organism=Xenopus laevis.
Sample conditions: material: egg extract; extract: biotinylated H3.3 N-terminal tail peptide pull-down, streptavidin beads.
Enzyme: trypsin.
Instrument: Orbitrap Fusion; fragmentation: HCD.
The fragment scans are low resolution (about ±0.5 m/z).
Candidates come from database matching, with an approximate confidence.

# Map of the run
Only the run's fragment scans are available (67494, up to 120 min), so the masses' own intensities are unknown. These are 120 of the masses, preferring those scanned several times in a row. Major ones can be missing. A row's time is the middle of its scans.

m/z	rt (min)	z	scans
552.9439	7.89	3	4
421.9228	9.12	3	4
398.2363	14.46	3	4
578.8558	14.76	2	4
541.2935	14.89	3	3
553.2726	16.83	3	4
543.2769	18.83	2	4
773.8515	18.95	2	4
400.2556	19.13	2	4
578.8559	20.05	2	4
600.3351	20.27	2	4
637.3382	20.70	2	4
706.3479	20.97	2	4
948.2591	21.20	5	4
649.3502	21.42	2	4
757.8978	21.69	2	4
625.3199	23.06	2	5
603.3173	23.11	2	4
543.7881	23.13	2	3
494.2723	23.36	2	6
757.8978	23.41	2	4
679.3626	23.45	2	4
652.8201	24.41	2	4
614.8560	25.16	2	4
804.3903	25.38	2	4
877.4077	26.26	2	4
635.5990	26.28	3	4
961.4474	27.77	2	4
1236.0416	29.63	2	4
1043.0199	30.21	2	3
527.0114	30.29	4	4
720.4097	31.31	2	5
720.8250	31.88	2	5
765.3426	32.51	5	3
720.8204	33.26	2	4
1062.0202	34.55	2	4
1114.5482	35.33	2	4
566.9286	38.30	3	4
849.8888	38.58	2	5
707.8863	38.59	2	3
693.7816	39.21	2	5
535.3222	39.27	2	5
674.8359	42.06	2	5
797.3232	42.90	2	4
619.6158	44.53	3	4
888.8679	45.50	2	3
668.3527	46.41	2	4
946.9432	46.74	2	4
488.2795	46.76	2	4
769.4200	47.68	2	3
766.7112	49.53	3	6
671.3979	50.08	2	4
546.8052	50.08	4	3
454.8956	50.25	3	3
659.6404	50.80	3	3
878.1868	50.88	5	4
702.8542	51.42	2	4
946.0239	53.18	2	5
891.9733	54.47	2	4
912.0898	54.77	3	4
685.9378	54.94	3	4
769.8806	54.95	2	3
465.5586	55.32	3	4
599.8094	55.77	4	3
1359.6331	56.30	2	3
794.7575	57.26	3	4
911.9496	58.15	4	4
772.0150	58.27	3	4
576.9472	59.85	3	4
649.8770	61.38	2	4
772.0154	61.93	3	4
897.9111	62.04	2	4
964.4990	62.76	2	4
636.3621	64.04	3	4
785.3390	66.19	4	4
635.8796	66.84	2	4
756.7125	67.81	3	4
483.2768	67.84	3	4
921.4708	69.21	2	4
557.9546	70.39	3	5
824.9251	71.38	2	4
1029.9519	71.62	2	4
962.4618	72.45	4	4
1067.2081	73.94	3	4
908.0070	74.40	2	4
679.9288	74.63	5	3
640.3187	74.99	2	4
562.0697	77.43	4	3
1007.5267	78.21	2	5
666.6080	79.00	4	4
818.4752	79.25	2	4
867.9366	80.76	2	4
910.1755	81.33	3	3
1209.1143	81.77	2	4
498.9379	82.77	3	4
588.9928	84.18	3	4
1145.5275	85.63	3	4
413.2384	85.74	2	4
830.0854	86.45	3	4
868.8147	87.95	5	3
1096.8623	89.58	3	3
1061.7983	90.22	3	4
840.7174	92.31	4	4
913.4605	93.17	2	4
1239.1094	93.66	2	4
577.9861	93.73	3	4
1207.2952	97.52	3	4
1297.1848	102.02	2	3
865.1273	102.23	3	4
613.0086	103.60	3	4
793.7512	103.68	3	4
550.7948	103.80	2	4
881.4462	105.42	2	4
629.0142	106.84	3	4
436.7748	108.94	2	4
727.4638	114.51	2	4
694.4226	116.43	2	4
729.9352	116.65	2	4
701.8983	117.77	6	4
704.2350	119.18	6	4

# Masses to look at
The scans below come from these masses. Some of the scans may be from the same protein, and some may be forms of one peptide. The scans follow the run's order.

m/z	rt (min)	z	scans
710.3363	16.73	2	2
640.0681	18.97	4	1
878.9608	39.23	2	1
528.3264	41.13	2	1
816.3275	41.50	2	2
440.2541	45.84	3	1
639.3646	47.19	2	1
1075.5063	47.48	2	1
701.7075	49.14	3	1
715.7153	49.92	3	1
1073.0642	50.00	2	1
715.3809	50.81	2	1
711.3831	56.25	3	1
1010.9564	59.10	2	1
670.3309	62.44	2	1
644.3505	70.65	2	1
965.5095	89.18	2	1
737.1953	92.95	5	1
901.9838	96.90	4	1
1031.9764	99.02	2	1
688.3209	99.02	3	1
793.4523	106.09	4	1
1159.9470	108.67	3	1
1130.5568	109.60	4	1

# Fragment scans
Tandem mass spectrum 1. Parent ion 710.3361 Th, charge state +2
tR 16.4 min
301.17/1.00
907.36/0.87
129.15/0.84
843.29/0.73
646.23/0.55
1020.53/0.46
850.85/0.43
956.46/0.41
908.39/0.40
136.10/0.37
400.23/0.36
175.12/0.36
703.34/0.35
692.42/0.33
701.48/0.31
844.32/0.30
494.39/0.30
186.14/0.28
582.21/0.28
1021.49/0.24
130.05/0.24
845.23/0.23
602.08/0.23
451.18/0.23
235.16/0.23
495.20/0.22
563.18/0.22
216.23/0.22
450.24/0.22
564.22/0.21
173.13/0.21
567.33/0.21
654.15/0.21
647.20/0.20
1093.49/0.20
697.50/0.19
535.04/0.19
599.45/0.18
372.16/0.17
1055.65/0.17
Fragment matches:
| m/z | ion |
|---|---|
| 173.13 | b2 |
| 175.12 | y1 |
| 301.17 | b3 |
| 372.16 | a4 or y3-H2O |
| 400.23 | b4 |
| 646.23 | y6 |
| 647.20 | y6 isotope |
| 701.48 | precursor-H2O++ |
| 703.34 | y7 |
| 907.36 | y9 |
| 908.39 | y9 isotope |
| 1020.53 | y10 |
| 1021.49 | y10 isotope |
Rank 1: DGQVIGM[+15.9949]GAGQQSR
Match confidence: confident, 99%
Source protein: Bifunctional purine biosynthesis protein ATIC (atic.L, Q3KQ54)

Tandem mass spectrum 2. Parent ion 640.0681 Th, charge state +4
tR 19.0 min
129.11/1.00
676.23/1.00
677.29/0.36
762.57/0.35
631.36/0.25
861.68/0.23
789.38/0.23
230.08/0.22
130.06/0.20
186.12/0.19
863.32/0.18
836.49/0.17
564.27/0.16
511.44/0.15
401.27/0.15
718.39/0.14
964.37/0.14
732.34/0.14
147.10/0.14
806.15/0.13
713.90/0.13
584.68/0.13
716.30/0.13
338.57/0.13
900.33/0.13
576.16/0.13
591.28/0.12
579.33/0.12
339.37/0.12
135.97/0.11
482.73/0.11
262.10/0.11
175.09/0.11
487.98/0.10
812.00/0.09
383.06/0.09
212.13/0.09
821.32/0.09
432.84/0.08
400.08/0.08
Fragment matches:
| m/z | ion |
|---|---|
| 175.09 | y1 |
| 262.10 | y2 |
| 579.33 | y5 |
| 591.28 | b11++ |
| 631.36 | y11++ |
| 676.23 | y6 |
| 677.29 | y6 isotope |
| 762.57 | y13++ or y20+++ |
| 789.38 | y7 |
| 812.00 | b15-H2O++ |
| 821.32 | b15++ |
| 836.49 | b8 |
| 861.68 | y15++ |
Rank 1: SGKPSELHPTFDENTKIPSTESR
Match confidence: fairly confident, 90%
Source protein: Kinetochore-associated protein 1 isoform X1 (kntc1.L, A0A1L8I190)

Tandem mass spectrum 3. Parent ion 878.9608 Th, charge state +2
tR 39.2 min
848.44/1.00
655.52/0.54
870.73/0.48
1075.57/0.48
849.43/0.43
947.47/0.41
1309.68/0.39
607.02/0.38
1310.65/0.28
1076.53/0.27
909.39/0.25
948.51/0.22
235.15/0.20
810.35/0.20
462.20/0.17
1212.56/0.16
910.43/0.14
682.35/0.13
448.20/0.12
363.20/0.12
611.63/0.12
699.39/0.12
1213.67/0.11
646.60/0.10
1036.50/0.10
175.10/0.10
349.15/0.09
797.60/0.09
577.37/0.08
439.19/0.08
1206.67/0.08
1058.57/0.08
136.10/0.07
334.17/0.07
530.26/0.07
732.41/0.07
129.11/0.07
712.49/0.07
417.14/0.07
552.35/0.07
Fragment matches:
| m/z | ion |
|---|---|
| 175.10 | y1 |
| 334.17 | b3 |
| 439.19 | y3 |
| 448.20 | b4 |
| 552.35 | y4 |
| 607.02 | y10++ |
| 655.52 | y11++ |
| 682.35 | b6 |
| 712.49 | y12++ |
| 732.41 | b13-H2O++ |
| 797.60 | y14++ |
| 810.35 | b7 |
| 848.44 | y7 |
| 849.43 | y7 isotope |
| 870.73 | precursor-NH3++ |
| 909.39 | b8 |
| 910.43 | b8 isotope |
| 947.47 | y8 |
| 948.51 | y8 isotope |
| 1058.57 | y9-NH3 |
| 1075.57 | y9 |
| 1076.53 | y9 isotope |
| 1212.56 | y10 |
| 1213.67 | y10 isotope |
| 1309.68 | y11 |
| 1310.65 | y11 isotope |
Rank 1: YGINPHQVPAQIYTR
Match confidence: confident, 99%
Source protein: Bifunctional purine biosynthesis protein ATIC (atic.L, Q3KQ54)

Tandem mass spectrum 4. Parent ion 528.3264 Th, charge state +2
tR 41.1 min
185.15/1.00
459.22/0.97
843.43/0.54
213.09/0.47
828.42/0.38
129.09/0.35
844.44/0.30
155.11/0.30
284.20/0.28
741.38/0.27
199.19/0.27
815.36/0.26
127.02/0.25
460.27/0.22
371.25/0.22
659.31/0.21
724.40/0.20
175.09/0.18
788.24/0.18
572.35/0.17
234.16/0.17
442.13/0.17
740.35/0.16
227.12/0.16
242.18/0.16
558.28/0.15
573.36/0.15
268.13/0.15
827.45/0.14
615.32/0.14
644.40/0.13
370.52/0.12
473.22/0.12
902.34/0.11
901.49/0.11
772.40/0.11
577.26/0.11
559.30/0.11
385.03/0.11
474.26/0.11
Fragment matches:
| m/z | ion |
|---|---|
| 129.09 | y1-H2O |
| 185.15 | a2 |
| 213.09 | b2 |
| 284.20 | b3 |
| 459.22 | y4 |
| 460.27 | y4 isotope |
| 558.28 | y5 |
| 659.31 | y6 |
| 772.40 | y7 |
| 843.43 | y8 |
| 844.44 | y8 isotope |
Rank 1: LVALTVPNTK
Match confidence: confident, 99%
Source protein: Kinetochore-associated protein 1 isoform X1 (kntc1.L, A0A1L8I190)

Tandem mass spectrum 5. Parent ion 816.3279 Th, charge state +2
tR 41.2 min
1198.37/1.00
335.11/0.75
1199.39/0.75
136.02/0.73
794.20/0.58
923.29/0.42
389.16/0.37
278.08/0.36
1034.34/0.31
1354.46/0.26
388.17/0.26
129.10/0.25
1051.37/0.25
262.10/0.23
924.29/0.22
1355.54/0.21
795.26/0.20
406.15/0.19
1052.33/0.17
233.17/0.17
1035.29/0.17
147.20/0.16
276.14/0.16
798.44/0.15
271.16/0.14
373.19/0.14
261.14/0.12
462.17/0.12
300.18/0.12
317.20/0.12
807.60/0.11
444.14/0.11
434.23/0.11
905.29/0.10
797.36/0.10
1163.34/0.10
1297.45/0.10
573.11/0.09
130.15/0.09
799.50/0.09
Fragment matches: nothing assigned
Rank 1: unidentified

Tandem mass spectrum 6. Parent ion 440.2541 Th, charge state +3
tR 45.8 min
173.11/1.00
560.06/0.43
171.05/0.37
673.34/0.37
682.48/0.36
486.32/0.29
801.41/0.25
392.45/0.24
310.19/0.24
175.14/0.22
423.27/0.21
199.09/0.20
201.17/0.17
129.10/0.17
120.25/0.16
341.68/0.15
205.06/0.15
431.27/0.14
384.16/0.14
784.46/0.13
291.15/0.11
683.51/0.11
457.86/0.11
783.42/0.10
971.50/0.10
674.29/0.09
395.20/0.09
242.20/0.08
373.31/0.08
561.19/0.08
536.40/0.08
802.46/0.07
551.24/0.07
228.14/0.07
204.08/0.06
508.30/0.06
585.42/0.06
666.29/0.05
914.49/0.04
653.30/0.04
Fragment matches:
| m/z | ion |
|---|---|
| 173.11 | a2 |
| 175.14 | y1 |
| 201.17 | b2 |
| 431.27 | y3 |
| 457.86 | y7++ |
| 486.32 | y8++ |
| 560.06 | y9++ |
| 673.34 | y5 |
| 674.29 | y5 isotope |
| 783.42 | y6-H2O |
| 801.41 | y6 |
| 802.46 | y6 isotope |
| 914.49 | y7 |
| 971.50 | y8 |
Rank 1: SLFGLQLEQKR
Match confidence: confident, 99%
Source protein: Bifunctional purine biosynthesis protein ATIC (atic.L, Q3KQ54)

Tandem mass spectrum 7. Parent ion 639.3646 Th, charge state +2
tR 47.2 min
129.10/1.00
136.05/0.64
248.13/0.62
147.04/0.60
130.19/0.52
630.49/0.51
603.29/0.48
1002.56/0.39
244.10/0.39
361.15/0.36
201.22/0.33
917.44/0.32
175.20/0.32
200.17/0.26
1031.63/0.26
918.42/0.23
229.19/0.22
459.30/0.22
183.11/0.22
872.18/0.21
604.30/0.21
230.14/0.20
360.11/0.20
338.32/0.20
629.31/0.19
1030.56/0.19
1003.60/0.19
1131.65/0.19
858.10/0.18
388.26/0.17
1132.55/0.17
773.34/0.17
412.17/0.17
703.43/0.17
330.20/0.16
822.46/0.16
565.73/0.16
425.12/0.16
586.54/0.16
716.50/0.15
Fragment matches:
| m/z | ion |
|---|---|
| 129.10 | a1 |
| 147.04 | y1 |
| 248.13 | y2 |
| 338.32 | y7++ |
| 361.15 | y3 |
| 459.30 | b9++ |
| 603.29 | b5 |
| 604.30 | b5 isotope |
| 630.49 | precursor-H2O++ |
| 716.50 | b6 |
| 773.34 | b7 or y8-NH3 |
| 917.44 | b9 |
| 918.42 | b9 isotope |
| 1030.56 | b10 |
| 1131.65 | b11 |
Rank 1: RFAIDIGGSLTK
Match confidence: confident, 99%
Source protein: 4'-phosphopantetheine phosphatase (pank4.L, A0A8J1L6U0)

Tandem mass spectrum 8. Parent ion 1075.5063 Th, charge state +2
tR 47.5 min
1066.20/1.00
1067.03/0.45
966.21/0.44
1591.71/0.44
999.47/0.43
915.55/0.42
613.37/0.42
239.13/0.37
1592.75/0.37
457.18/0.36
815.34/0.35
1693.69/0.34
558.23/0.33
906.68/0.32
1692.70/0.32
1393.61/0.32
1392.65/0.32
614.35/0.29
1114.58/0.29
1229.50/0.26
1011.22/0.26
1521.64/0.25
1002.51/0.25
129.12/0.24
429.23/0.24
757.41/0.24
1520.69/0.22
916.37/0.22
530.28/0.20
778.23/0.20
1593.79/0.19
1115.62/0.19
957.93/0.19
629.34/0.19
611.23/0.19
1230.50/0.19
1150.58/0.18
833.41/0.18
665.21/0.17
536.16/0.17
Fragment matches:
| m/z | ion |
|---|---|
| 129.12 | y1-H2O |
| 429.23 | a4 |
| 457.18 | b4 |
| 530.28 | a5 |
| 558.23 | b5 |
| 611.23 | b6-H2O |
| 613.37 | y4 |
| 629.34 | b6 |
| 757.41 | b7 |
| 815.34 | y6 |
| 915.55 | y15++ |
| 966.21 | y16++ |
| 999.47 | y8 |
| 1066.20 | precursor-H2O++ |
| 1114.58 | y9 |
| 1115.62 | y9 isotope |
| 1150.58 | b10 |
| 1229.50 | y10 |
| 1230.50 | y10 isotope |
| 1392.65 | y11 |
| 1520.69 | y12 |
| 1521.64 | y12 isotope |
| 1591.71 | y13 |
| 1592.75 | y13 isotope |
| 1692.70 | y14 |
| 1693.69 | y14 isotope |
Rank 1: AFTHTAQYDDAISDYFRK isolated at M+1
Match confidence: confident, 99%
Source protein: Bifunctional purine biosynthesis protein ATIC (atic.L, Q3KQ54)

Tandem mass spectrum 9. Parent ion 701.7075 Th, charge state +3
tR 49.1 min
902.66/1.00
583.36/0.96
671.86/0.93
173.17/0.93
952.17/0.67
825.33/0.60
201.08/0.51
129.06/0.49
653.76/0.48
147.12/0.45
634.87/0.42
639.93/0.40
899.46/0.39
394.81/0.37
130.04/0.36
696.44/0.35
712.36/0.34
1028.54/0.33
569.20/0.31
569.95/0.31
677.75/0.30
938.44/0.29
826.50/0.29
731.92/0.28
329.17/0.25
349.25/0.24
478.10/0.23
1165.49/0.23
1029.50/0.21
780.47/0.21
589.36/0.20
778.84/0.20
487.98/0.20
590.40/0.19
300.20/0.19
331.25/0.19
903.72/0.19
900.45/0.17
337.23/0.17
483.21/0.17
Fragment matches:
| m/z | ion |
|---|---|
| 129.06 | y1-H2O |
| 147.12 | y1 |
| 173.17 | a2 |
| 201.08 | b2 |
| 300.20 | b3 |
| 331.25 | y3-H2O |
| 349.25 | y3 |
| 478.10 | y4 |
| 583.36 | b10++ |
| 639.93 | b11++ |
| 696.44 | b12++ |
| 712.36 | y6 |
| 731.92 | b13++ |
| 825.33 | y7 |
| 826.50 | y7 isotope |
| 899.46 | b8 |
| 900.45 | b8 isotope |
| 902.66 | y15++ |
| 938.44 | y8 |
| 952.17 | y16++ |
| 1028.54 | b9 |
| 1029.50 | b9 isotope |
| 1165.49 | b10 |
Rank 1: SLVSQLRDEHIIAYETTK
Match confidence: confident, 99%
Source protein: Kinetochore-associated protein 1 isoform X1 (kntc1.L, A0A1L8I190)

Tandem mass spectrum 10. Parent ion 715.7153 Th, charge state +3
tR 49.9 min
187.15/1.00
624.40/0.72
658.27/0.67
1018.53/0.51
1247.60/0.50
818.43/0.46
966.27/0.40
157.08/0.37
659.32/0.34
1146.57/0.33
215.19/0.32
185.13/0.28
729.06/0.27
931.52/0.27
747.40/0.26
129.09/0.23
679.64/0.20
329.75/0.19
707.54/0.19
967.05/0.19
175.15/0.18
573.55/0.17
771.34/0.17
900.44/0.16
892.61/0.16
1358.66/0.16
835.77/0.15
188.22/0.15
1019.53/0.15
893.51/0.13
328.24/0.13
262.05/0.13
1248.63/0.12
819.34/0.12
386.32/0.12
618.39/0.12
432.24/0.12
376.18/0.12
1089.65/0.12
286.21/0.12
Fragment matches:
| m/z | ion |
|---|---|
| 157.08 | y1-H2O |
| 175.15 | y1 |
| 187.15 | a2 |
| 215.19 | b2 |
| 328.24 | y3-NH3 |
| 329.75 | y6++ |
| 386.32 | y7++ |
| 432.24 | y4 |
| 658.27 | y6 |
| 659.32 | y6 isotope |
| 679.64 | y12++ |
| 729.06 | y13++ |
| 771.34 | y7 |
| 835.77 | y15++ |
| 892.61 | y16++ |
| 900.44 | y8 |
| 966.27 | y17++ |
Rank 1: TLFNNVVTNNKEIPESAVR
Match confidence: confident, 99%
Source protein: a variant or close relative of Bifunctional purine biosynthesis protein ATIC (atic.L, Q3KQ54)

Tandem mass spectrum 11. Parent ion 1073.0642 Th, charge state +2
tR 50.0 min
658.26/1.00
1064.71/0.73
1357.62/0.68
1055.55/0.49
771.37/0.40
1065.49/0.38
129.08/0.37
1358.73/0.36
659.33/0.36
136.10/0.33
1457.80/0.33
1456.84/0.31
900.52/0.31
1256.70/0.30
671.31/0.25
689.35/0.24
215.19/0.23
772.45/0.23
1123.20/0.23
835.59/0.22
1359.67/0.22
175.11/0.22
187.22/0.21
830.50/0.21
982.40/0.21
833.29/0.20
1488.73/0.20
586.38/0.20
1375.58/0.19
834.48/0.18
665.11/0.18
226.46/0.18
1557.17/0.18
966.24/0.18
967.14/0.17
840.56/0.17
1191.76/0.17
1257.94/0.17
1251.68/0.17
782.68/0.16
Same neutral mass as scan 10, in a different charge state and at about the same time. Recurring here: that scan's b2, y1, y6, y7, y8, y15++ and y17++.
Fragment matches:
| m/z | ion |
|---|---|
| 175.11 | y1 |
| 187.22 | a2 |
| 215.19 | b2 |
| 658.26 | y6 |
| 659.33 | y6 isotope |
| 671.31 | b6-H2O |
| 689.35 | b6 |
| 771.37 | y7 |
| 772.45 | y7 isotope |
| 835.59 | y15++ |
| 900.52 | y8 |
| 966.24 | y17++ |
| 1256.70 | y11 |
| 1357.62 | y12 |
| 1358.73 | y12 isotope |
| 1456.84 | y13 |
| 1457.80 | y13 isotope |
Rank 1: TLFNNVVTNNKEIPESAVR
Match confidence: confident, 99%
Source protein: a variant or close relative of Bifunctional purine biosynthesis protein ATIC (atic.L, Q3KQ54)

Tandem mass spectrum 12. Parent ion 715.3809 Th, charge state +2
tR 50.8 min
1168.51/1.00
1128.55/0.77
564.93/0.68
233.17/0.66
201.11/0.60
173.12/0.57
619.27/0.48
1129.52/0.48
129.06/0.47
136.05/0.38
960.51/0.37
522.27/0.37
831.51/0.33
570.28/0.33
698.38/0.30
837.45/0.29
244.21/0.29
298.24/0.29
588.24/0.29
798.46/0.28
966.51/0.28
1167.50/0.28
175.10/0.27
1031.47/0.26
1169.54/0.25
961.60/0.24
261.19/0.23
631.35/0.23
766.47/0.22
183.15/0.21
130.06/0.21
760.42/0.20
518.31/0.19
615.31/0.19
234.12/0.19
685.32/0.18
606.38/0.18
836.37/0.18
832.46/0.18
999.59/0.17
Fragment matches:
| m/z | ion |
|---|---|
| 173.12 | a2 |
| 175.10 | y1 |
| 183.15 | b2-H2O |
| 201.11 | b2 |
| 518.31 | y4 |
| 564.93 | y10++ |
| 606.38 | y11-H2O++ |
| 615.31 | y11++ |
| 631.35 | y5 |
| 760.42 | y6 |
| 831.51 | y7 |
| 832.46 | y7 isotope |
| 960.51 | y8 |
| 961.60 | y8 isotope |
| 1031.47 | y9 |
| 1128.55 | y10 |
| 1129.52 | y10 isotope |
Rank 1: SLTPAEAEITIER
Match confidence: confident, 99%
Source protein: Kinetochore-associated protein 1 isoform X1 (kntc1.L, A0A1L8I190)

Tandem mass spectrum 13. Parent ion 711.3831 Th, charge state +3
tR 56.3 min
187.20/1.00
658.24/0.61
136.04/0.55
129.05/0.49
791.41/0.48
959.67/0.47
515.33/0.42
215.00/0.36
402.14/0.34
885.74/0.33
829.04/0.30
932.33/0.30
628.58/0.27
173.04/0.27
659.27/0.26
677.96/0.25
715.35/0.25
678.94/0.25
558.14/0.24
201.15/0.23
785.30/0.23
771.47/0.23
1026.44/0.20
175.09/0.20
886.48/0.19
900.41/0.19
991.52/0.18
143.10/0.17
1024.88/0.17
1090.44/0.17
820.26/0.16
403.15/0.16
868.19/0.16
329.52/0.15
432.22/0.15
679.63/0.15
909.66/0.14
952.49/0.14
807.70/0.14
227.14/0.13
Fragment matches:
| m/z | ion |
|---|---|
| 173.04 | y3++ |
| 175.09 | y1 |
| 187.20 | a2 |
| 215.00 | b2 |
| 432.22 | y4 |
| 658.24 | y6 |
| 659.27 | y6 isotope |
| 677.96 | y18+++ |
| 679.63 | y12++ |
| 771.47 | y7 |
| 785.30 | y14++ |
| 829.04 | y15++ |
| 885.74 | y16++ or b16-H2O++ |
| 900.41 | y8 |
| 959.67 | y17++ |
Rank 1: TLFNSIVTNNKEIPESAVR
Match confidence: confident, 99%
Source protein: Bifunctional purine biosynthesis protein ATIC (atic.L, Q3KQ54)

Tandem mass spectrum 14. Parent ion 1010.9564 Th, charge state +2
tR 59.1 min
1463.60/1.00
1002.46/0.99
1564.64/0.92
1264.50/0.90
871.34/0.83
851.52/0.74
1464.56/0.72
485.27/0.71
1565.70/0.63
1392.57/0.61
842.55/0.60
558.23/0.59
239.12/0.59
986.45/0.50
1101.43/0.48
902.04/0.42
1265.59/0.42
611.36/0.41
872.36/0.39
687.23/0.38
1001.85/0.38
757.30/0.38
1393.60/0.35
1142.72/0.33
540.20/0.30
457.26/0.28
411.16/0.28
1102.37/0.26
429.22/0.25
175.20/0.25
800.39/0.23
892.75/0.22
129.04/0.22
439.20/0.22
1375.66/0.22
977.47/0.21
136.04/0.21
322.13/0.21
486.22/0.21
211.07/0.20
Fragment matches:
| m/z | ion |
|---|---|
| 136.04 | imm Y |
| 175.20 | y1 |
| 322.13 | y2 |
| 429.22 | a4 |
| 439.20 | b4-H2O |
| 457.26 | b4 |
| 485.27 | y3 |
| 486.22 | y3 isotope |
| 540.20 | b5-H2O |
| 558.23 | b5 |
| 611.36 | b11++ or b6-H2O |
| 687.23 | y5 |
| 757.30 | b7 |
| 800.39 | y6 |
| 851.52 | y14++ |
| 871.34 | y7 |
| 872.36 | y7 isotope |
| 902.04 | y15++ |
| 986.45 | y8 |
| 1001.85 | precursor-H2O++ |
| 1101.43 | y9 |
| 1102.37 | y9 isotope |
| 1264.50 | y10 |
| 1265.59 | y10 isotope |
| 1392.57 | y11 |
| 1393.60 | y11 isotope |
| 1463.60 | y12 |
| 1464.56 | y12 isotope |
| 1564.64 | y13 |
| 1565.70 | y13 isotope |
Rank 1: AFTHTAQYDDAISDYFR
Match confidence: confident, 99%
Source protein: Bifunctional purine biosynthesis protein ATIC (atic.L, Q3KQ54)

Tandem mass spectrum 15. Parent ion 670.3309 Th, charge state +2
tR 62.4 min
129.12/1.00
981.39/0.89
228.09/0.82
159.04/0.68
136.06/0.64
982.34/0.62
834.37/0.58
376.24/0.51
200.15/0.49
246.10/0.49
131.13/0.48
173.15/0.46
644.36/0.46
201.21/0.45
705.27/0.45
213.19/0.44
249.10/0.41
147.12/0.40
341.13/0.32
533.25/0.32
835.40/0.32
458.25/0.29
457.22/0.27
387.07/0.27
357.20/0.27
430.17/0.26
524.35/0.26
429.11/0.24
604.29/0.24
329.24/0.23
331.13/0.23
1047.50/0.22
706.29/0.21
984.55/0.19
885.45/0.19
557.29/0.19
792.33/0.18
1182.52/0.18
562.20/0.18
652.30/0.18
Fragment matches:
| m/z | ion |
|---|---|
| 129.12 | y1-H2O |
| 131.13 | a2 |
| 147.12 | y1 |
| 200.15 | y2-H2O |
| 228.09 | b3-H2O |
| 246.10 | b3 |
| 329.24 | y3-H2O |
| 331.13 | a4 |
| 341.13 | b4-H2O |
| 533.25 | y4 |
| 604.29 | y5 |
| 705.27 | y6 |
| 706.29 | y6 isotope |
| 834.37 | y7 |
| 835.40 | y7 isotope |
| 981.39 | y8 |
| 982.34 | y8 isotope |
Rank 1: SASLFETAWEAK
Match confidence: confident, 99%
Source protein: Kinetochore-associated protein 1 isoform X1 (kntc1.L, A0A1L8I190)

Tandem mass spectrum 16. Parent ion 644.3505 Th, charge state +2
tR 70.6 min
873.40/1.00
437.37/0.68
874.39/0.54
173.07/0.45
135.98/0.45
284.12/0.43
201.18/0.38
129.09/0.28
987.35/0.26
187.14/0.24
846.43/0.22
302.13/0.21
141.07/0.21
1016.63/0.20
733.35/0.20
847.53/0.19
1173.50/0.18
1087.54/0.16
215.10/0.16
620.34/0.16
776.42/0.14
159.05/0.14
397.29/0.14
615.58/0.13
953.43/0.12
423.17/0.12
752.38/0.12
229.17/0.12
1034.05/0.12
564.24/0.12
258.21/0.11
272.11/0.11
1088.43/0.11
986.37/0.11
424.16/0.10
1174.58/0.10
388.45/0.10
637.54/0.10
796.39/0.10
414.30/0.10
Fragment matches:
| m/z | ion |
|---|---|
| 173.07 | a2 |
| 201.18 | b2 |
| 284.12 | b3-H2O |
| 302.13 | b3 |
| 397.29 | b4-H2O |
| 437.37 | y7++ |
| 564.24 | y4 |
| 776.42 | y6 |
| 873.40 | y7 |
| 874.39 | y7 isotope |
| 986.37 | y8 |
| 1087.54 | y9 |
| 1088.43 | y9 isotope |
Rank 1: SITLPPDEIFR
Match confidence: fairly confident, 90%
Source protein: 4'-phosphopantetheine phosphatase (pank4.L, A0A8J1L6U0)

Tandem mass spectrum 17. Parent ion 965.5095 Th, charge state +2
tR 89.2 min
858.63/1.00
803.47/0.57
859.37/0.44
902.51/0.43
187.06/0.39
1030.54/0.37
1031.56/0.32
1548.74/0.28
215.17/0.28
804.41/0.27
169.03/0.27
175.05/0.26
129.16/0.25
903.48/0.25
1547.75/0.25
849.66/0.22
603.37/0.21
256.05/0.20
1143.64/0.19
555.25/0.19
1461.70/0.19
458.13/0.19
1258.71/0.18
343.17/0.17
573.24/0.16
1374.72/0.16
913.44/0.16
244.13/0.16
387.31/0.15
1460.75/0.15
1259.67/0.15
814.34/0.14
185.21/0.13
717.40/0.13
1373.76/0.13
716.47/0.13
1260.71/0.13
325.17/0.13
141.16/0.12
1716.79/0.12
Fragment matches:
| m/z | ion |
|---|---|
| 175.05 | y1 |
| 187.06 | a2 |
| 215.17 | b2 |
| 387.31 | y3 |
| 603.37 | y5 |
| 716.47 | y6 |
| 803.47 | y7 |
| 804.41 | y7 isotope |
| 849.66 | y16-H2O++ |
| 858.63 | y16++ |
| 902.51 | y8 |
| 903.48 | y8 isotope |
| 1030.54 | y9 |
| 1143.64 | y10 |
| 1258.71 | y11 |
| 1259.67 | y11 isotope |
| 1373.76 | y12 |
| 1460.75 | y13 |
| 1547.75 | y14 |
| 1548.74 | y14 isotope |
Rank 1: TLPASSDDLQVSITDVLR
Match confidence: confident, 99%
Source protein: Kinetochore-associated protein 1 isoform X1 (kntc1.L, A0A1L8I190)

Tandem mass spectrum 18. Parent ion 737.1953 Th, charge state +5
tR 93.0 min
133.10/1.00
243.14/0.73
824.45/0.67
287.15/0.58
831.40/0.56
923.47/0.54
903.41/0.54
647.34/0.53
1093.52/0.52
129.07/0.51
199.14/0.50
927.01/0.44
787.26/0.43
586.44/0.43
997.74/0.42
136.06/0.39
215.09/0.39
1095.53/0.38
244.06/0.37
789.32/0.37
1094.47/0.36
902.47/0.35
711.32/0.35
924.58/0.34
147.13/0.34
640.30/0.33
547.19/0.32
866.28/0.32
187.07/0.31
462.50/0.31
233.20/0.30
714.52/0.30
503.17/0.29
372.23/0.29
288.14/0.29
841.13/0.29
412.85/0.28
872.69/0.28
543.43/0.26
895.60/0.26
Fragment matches:
| m/z | ion |
|---|---|
| 288.14 | y2 |
| 372.23 | b4 |
| 412.85 | y7++ |
| 503.17 | y4 |
| 640.30 | y5 |
| 647.34 | b6 |
| 711.32 | y6 |
| 824.45 | y7 |
| 831.40 | b8 |
| 841.13 | y24-NH3+++ or y24-H2O+++ |
| 902.47 | b9 |
| 923.47 | y8 |
| 924.58 | y8 isotope |
| 1093.52 | y10 |
| 1094.47 | y10 isotope |
Rank 1: KSGVQFIAAPSGSAADKVVIDSCNELGIVLAHTNLR isolated at M+1
Match confidence: fairly confident, 90%
Source protein: Bifunctional purine biosynthesis protein ATIC (atic.L, Q3KQ54)

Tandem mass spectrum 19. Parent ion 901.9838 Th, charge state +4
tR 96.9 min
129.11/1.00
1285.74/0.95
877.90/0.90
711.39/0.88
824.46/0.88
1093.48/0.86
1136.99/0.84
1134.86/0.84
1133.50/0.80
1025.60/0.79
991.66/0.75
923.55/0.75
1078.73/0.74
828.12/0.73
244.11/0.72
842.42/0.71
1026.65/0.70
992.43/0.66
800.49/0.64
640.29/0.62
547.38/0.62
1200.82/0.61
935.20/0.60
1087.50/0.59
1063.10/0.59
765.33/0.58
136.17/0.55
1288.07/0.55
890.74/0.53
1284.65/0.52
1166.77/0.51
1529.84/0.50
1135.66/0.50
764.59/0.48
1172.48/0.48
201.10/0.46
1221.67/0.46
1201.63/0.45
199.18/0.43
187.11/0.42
Fragment matches:
| m/z | ion |
|---|---|
| 187.11 | b4++ |
| 547.38 | y10++ |
| 640.29 | y5 |
| 711.39 | y6 |
| 765.33 | y21+++ |
| 800.49 | b25+++ |
| 824.46 | y7 |
| 828.12 | b18++ |
| 842.42 | b9 |
| 877.90 | b19++ |
| 923.55 | y8 |
| 991.66 | b21++ |
| 1025.60 | y19++ |
| 1078.73 | b23++ |
Rank 1: KSGVQSIAAPSGSAADKVVIDACNELGIVLAHTNLR
Match confidence: fairly confident, 90%
Source protein: a variant or close relative of Bifunctional purine biosynthesis protein ATIC (atic.L, Q3KQ54)

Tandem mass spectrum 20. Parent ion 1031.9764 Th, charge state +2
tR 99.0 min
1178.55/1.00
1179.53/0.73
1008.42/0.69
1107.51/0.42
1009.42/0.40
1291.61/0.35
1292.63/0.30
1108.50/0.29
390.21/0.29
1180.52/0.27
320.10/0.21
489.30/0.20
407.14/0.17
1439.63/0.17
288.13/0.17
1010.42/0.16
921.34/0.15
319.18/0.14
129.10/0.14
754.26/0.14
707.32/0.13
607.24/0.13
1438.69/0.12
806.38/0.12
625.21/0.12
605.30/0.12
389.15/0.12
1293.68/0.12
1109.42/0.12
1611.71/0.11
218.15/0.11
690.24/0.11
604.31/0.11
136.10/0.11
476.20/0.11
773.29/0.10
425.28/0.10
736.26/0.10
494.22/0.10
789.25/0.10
Fragment matches:
| m/z | ion |
|---|---|
| 129.10 | y1-H2O |
| 218.15 | y2 |
| 288.13 | b3-H2O |
| 319.18 | y3 |
| 390.21 | y4 |
| 425.28 | a4 |
| 489.30 | y5 |
| 604.31 | y6 |
| 607.24 | b6-H2O |
| 625.21 | b6 |
| 690.24 | y7-NH3 |
| 707.32 | y7 |
| 754.26 | b7-H2O |
| 806.38 | y8 |
| 921.34 | y9 |
| 1008.42 | y10 |
| 1009.42 | y10 isotope |
| 1107.51 | y11 |
| 1108.50 | y11 isotope |
| 1178.55 | y12 |
| 1179.53 | y12 isotope |
| 1291.61 | y13 |
| 1292.63 | y13 isotope |
| 1438.69 | y14 |
Rank 1: MSSFGDFIAVSDVCDVATAK
Match confidence: confident, 99%
Source protein: Bifunctional purine biosynthesis protein ATIC (atic.L, Q3KQ54)

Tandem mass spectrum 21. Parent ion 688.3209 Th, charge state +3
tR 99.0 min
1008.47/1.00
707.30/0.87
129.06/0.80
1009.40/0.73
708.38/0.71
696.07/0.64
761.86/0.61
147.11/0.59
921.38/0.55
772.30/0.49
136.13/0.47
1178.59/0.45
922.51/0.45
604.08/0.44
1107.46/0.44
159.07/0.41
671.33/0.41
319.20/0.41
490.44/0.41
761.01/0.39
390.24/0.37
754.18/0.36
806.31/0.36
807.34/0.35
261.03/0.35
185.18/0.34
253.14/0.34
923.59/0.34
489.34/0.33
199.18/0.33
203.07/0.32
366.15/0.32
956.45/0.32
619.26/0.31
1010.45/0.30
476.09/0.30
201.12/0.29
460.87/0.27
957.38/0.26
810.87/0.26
The same neutral mass as scan 20, at another charge and at about the same time. Shared peaks include scan 20's y4, y5, y7, y8, y9, y10, y11 and y12.
Fragment matches:
| m/z | ion |
|---|---|
| 129.06 | y1-H2O |
| 147.11 | y1 |
| 201.12 | y2-NH3 or b2-H2O |
| 319.20 | y3 |
| 390.24 | y4 |
| 489.34 | y5 |
| 707.30 | y7 |
| 772.30 | b7 |
| 806.31 | y8 |
| 921.38 | y9 |
| 956.45 | b9 |
| 1008.47 | y10 |
| 1009.40 | y10 isotope |
| 1107.46 | y11 |
| 1178.59 | y12 |
Rank 1: MSSFGDFIAVSDVCDVATAK
Match confidence: confident, 99%
Source protein: Bifunctional purine biosynthesis protein ATIC (atic.L, Q3KQ54)

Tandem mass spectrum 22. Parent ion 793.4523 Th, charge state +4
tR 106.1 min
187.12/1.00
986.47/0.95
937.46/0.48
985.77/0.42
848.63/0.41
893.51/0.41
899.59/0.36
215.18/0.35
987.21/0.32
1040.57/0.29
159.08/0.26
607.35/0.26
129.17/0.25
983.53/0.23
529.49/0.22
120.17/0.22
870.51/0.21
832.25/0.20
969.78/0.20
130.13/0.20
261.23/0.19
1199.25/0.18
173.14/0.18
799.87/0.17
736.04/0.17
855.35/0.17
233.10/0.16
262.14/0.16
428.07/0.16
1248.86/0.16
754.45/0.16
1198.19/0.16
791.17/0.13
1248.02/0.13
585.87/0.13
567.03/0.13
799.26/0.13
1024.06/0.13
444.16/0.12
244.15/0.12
Fragment matches:
| m/z | ion |
|---|---|
| 120.17 | imm F |
| 129.17 | y1-H2O |
| 187.12 | a2 |
| 215.18 | b2 |
| 444.16 | y4 |
| 791.17 | y15-H2O++ |
| 799.26 | y22+++ |
| 799.87 | y15++ |
| 832.25 | y23+++ |
| 848.63 | y16++ |
| 969.78 | y18++ |
| 1198.19 | y22++ |
| 1248.02 | y23++ |
Rank 1: TLFNSIVTNNKEIPESAVRDLIVATIALK isolated at M+1
Match confidence: fairly confident, 90%
Source protein: Bifunctional purine biosynthesis protein ATIC (atic.L, Q3KQ54)

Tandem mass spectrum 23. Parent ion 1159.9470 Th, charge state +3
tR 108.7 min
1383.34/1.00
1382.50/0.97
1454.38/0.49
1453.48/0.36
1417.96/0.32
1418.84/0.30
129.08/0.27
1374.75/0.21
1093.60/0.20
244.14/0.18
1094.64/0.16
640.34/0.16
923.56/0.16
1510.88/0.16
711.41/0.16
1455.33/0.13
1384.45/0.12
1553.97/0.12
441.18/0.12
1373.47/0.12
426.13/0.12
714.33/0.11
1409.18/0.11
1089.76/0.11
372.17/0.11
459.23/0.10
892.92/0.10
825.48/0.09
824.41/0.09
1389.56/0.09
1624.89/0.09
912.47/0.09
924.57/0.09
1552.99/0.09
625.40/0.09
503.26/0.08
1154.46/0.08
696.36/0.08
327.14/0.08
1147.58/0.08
Fragment matches:
| m/z | ion |
|---|---|
| 244.14 | b3 |
| 372.17 | b4 |
| 441.18 | b5-H2O |
| 459.23 | b5 |
| 503.26 | y4 |
| 625.40 | b7-H2O |
| 640.34 | y5 |
| 696.36 | b8-H2O |
| 711.41 | y6 |
| 714.33 | b8 |
| 824.41 | y7 |
| 923.56 | y8 |
| 924.57 | y8 isotope |
| 1089.76 | y20++ |
| 1093.60 | y10 |
| 1094.64 | y10 isotope |
| 1147.58 | y21++ |
| 1374.75 | b29-H2O++ |
| 1382.50 | y27++ |
| 1383.34 | b29++ |
| 1409.18 | y28-NH3++ or y28-H2O++ |
| 1417.96 | y28++ |
| 1453.48 | y29++ |
| 1552.99 | y14 or y31++ |
Rank 1: SGVQSIAAPSGSAADKVVIDACNELGIVLAHTNLR isolated at M+1
Match confidence: fairly confident, 85%
Source protein: a variant or close relative of Bifunctional purine biosynthesis protein ATIC (atic.L, Q3KQ54)

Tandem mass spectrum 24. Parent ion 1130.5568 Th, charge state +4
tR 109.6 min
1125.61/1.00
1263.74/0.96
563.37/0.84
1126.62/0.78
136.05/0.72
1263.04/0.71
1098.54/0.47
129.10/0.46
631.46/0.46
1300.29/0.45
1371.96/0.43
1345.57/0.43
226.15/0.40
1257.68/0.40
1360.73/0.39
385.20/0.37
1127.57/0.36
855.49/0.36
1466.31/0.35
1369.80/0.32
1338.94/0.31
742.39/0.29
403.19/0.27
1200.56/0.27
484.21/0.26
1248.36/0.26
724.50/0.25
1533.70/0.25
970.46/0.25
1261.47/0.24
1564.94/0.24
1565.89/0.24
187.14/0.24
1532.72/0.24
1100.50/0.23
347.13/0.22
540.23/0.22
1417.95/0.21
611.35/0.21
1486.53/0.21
Fragment matches:
| m/z | ion |
|---|---|
| 129.10 | a1 or y1-H2O |
| 136.05 | imm Y |
| 347.13 | y3 |
| 540.23 | b5-NH3 |
| 563.37 | y10++ |
| 631.46 | b11++ |
| 724.50 | b13++ |
| 742.39 | b7 |
| 855.49 | b8 |
| 970.46 | b9 |
| 1098.54 | b10 |
| 1125.61 | y10 |
| 1126.62 | y10 isotope |
| 1360.73 | b12 |
| 1369.80 | y12 |
| 1371.96 | y23++ |
| 1532.72 | y13 |
| 1533.70 | y13 isotope |
Rank 1: RAEISNAIDQYVSGTLGEEDLPQWQALYDEPPEQLTLAEK isolated at M+2
Match confidence: fairly confident, 90%
Source protein: a variant or close relative of Bifunctional purine biosynthesis protein ATIC (atic.L, Q3KQ54)

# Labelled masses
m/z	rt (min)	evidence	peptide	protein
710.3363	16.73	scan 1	DGQVIGM[+15.9949]GAGQQSR	atic.L
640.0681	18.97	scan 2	SGKPSELHPTFDENTKIPSTESR	kntc1.L
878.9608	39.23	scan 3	YGINPHQVPAQIYTR	atic.L
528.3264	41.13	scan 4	LVALTVPNTK	kntc1.L
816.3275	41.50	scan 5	unlabelled	-
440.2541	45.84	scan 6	SLFGLQLEQKR	atic.L
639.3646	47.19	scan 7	RFAIDIGGSLTK	pank4.L
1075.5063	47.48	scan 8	AFTHTAQYDDAISDYFRK isolated at M+1	atic.L
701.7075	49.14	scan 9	SLVSQLRDEHIIAYETTK	kntc1.L
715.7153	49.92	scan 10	TLFNNVVTNNKEIPESAVR	a variant or close relative of atic.L
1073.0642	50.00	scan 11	TLFNNVVTNNKEIPESAVR	a variant or close relative of atic.L
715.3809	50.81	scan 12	SLTPAEAEITIER	kntc1.L
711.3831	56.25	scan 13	TLFNSIVTNNKEIPESAVR	atic.L
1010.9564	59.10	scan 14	AFTHTAQYDDAISDYFR	atic.L
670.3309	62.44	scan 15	SASLFETAWEAK	kntc1.L
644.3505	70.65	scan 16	SITLPPDEIFR	pank4.L
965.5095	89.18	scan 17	TLPASSDDLQVSITDVLR	kntc1.L
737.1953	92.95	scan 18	KSGVQFIAAPSGSAADKVVIDSCNELGIVLAHTNLR isolated at M+1	atic.L
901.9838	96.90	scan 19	KSGVQSIAAPSGSAADKVVIDACNELGIVLAHTNLR	a variant or close relative of atic.L
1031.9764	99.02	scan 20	MSSFGDFIAVSDVCDVATAK	atic.L
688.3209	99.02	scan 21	MSSFGDFIAVSDVCDVATAK	atic.L
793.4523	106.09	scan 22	TLFNSIVTNNKEIPESAVRDLIVATIALK isolated at M+1	atic.L
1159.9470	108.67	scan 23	SGVQSIAAPSGSAADKVVIDACNELGIVLAHTNLR isolated at M+1	a variant or close relative of atic.L
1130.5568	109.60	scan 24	RAEISNAIDQYVSGTLGEEDLPQWQALYDEPPEQLTLAEK isolated at M+2	a variant or close relative of atic.L

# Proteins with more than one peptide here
- Scans 1, 3, 6, 8, 10, 11, 13, 14, 18, 19, 20, 21, 22, 23 and 24: 13 peptides of Bifunctional purine biosynthesis protein ATIC (atic.L, Q3KQ54) or of its close relatives.
- Scans 2, 4, 9, 12, 15 and 17: 6 peptides of Kinetochore-associated protein 1 isoform X1 (kntc1.L, A0A1L8I190). These scans cover residues 320-329, 505-522, 776-787, 923-935, 1016-1033 and 1038-1060 of its 2225 residues.
- Scans 7 and 16: 2 peptides of 4'-phosphopantetheine phosphatase (pank4.L, A0A8J1L6U0). These scans cover residues 17-27 and 34-45 of its 771 residues.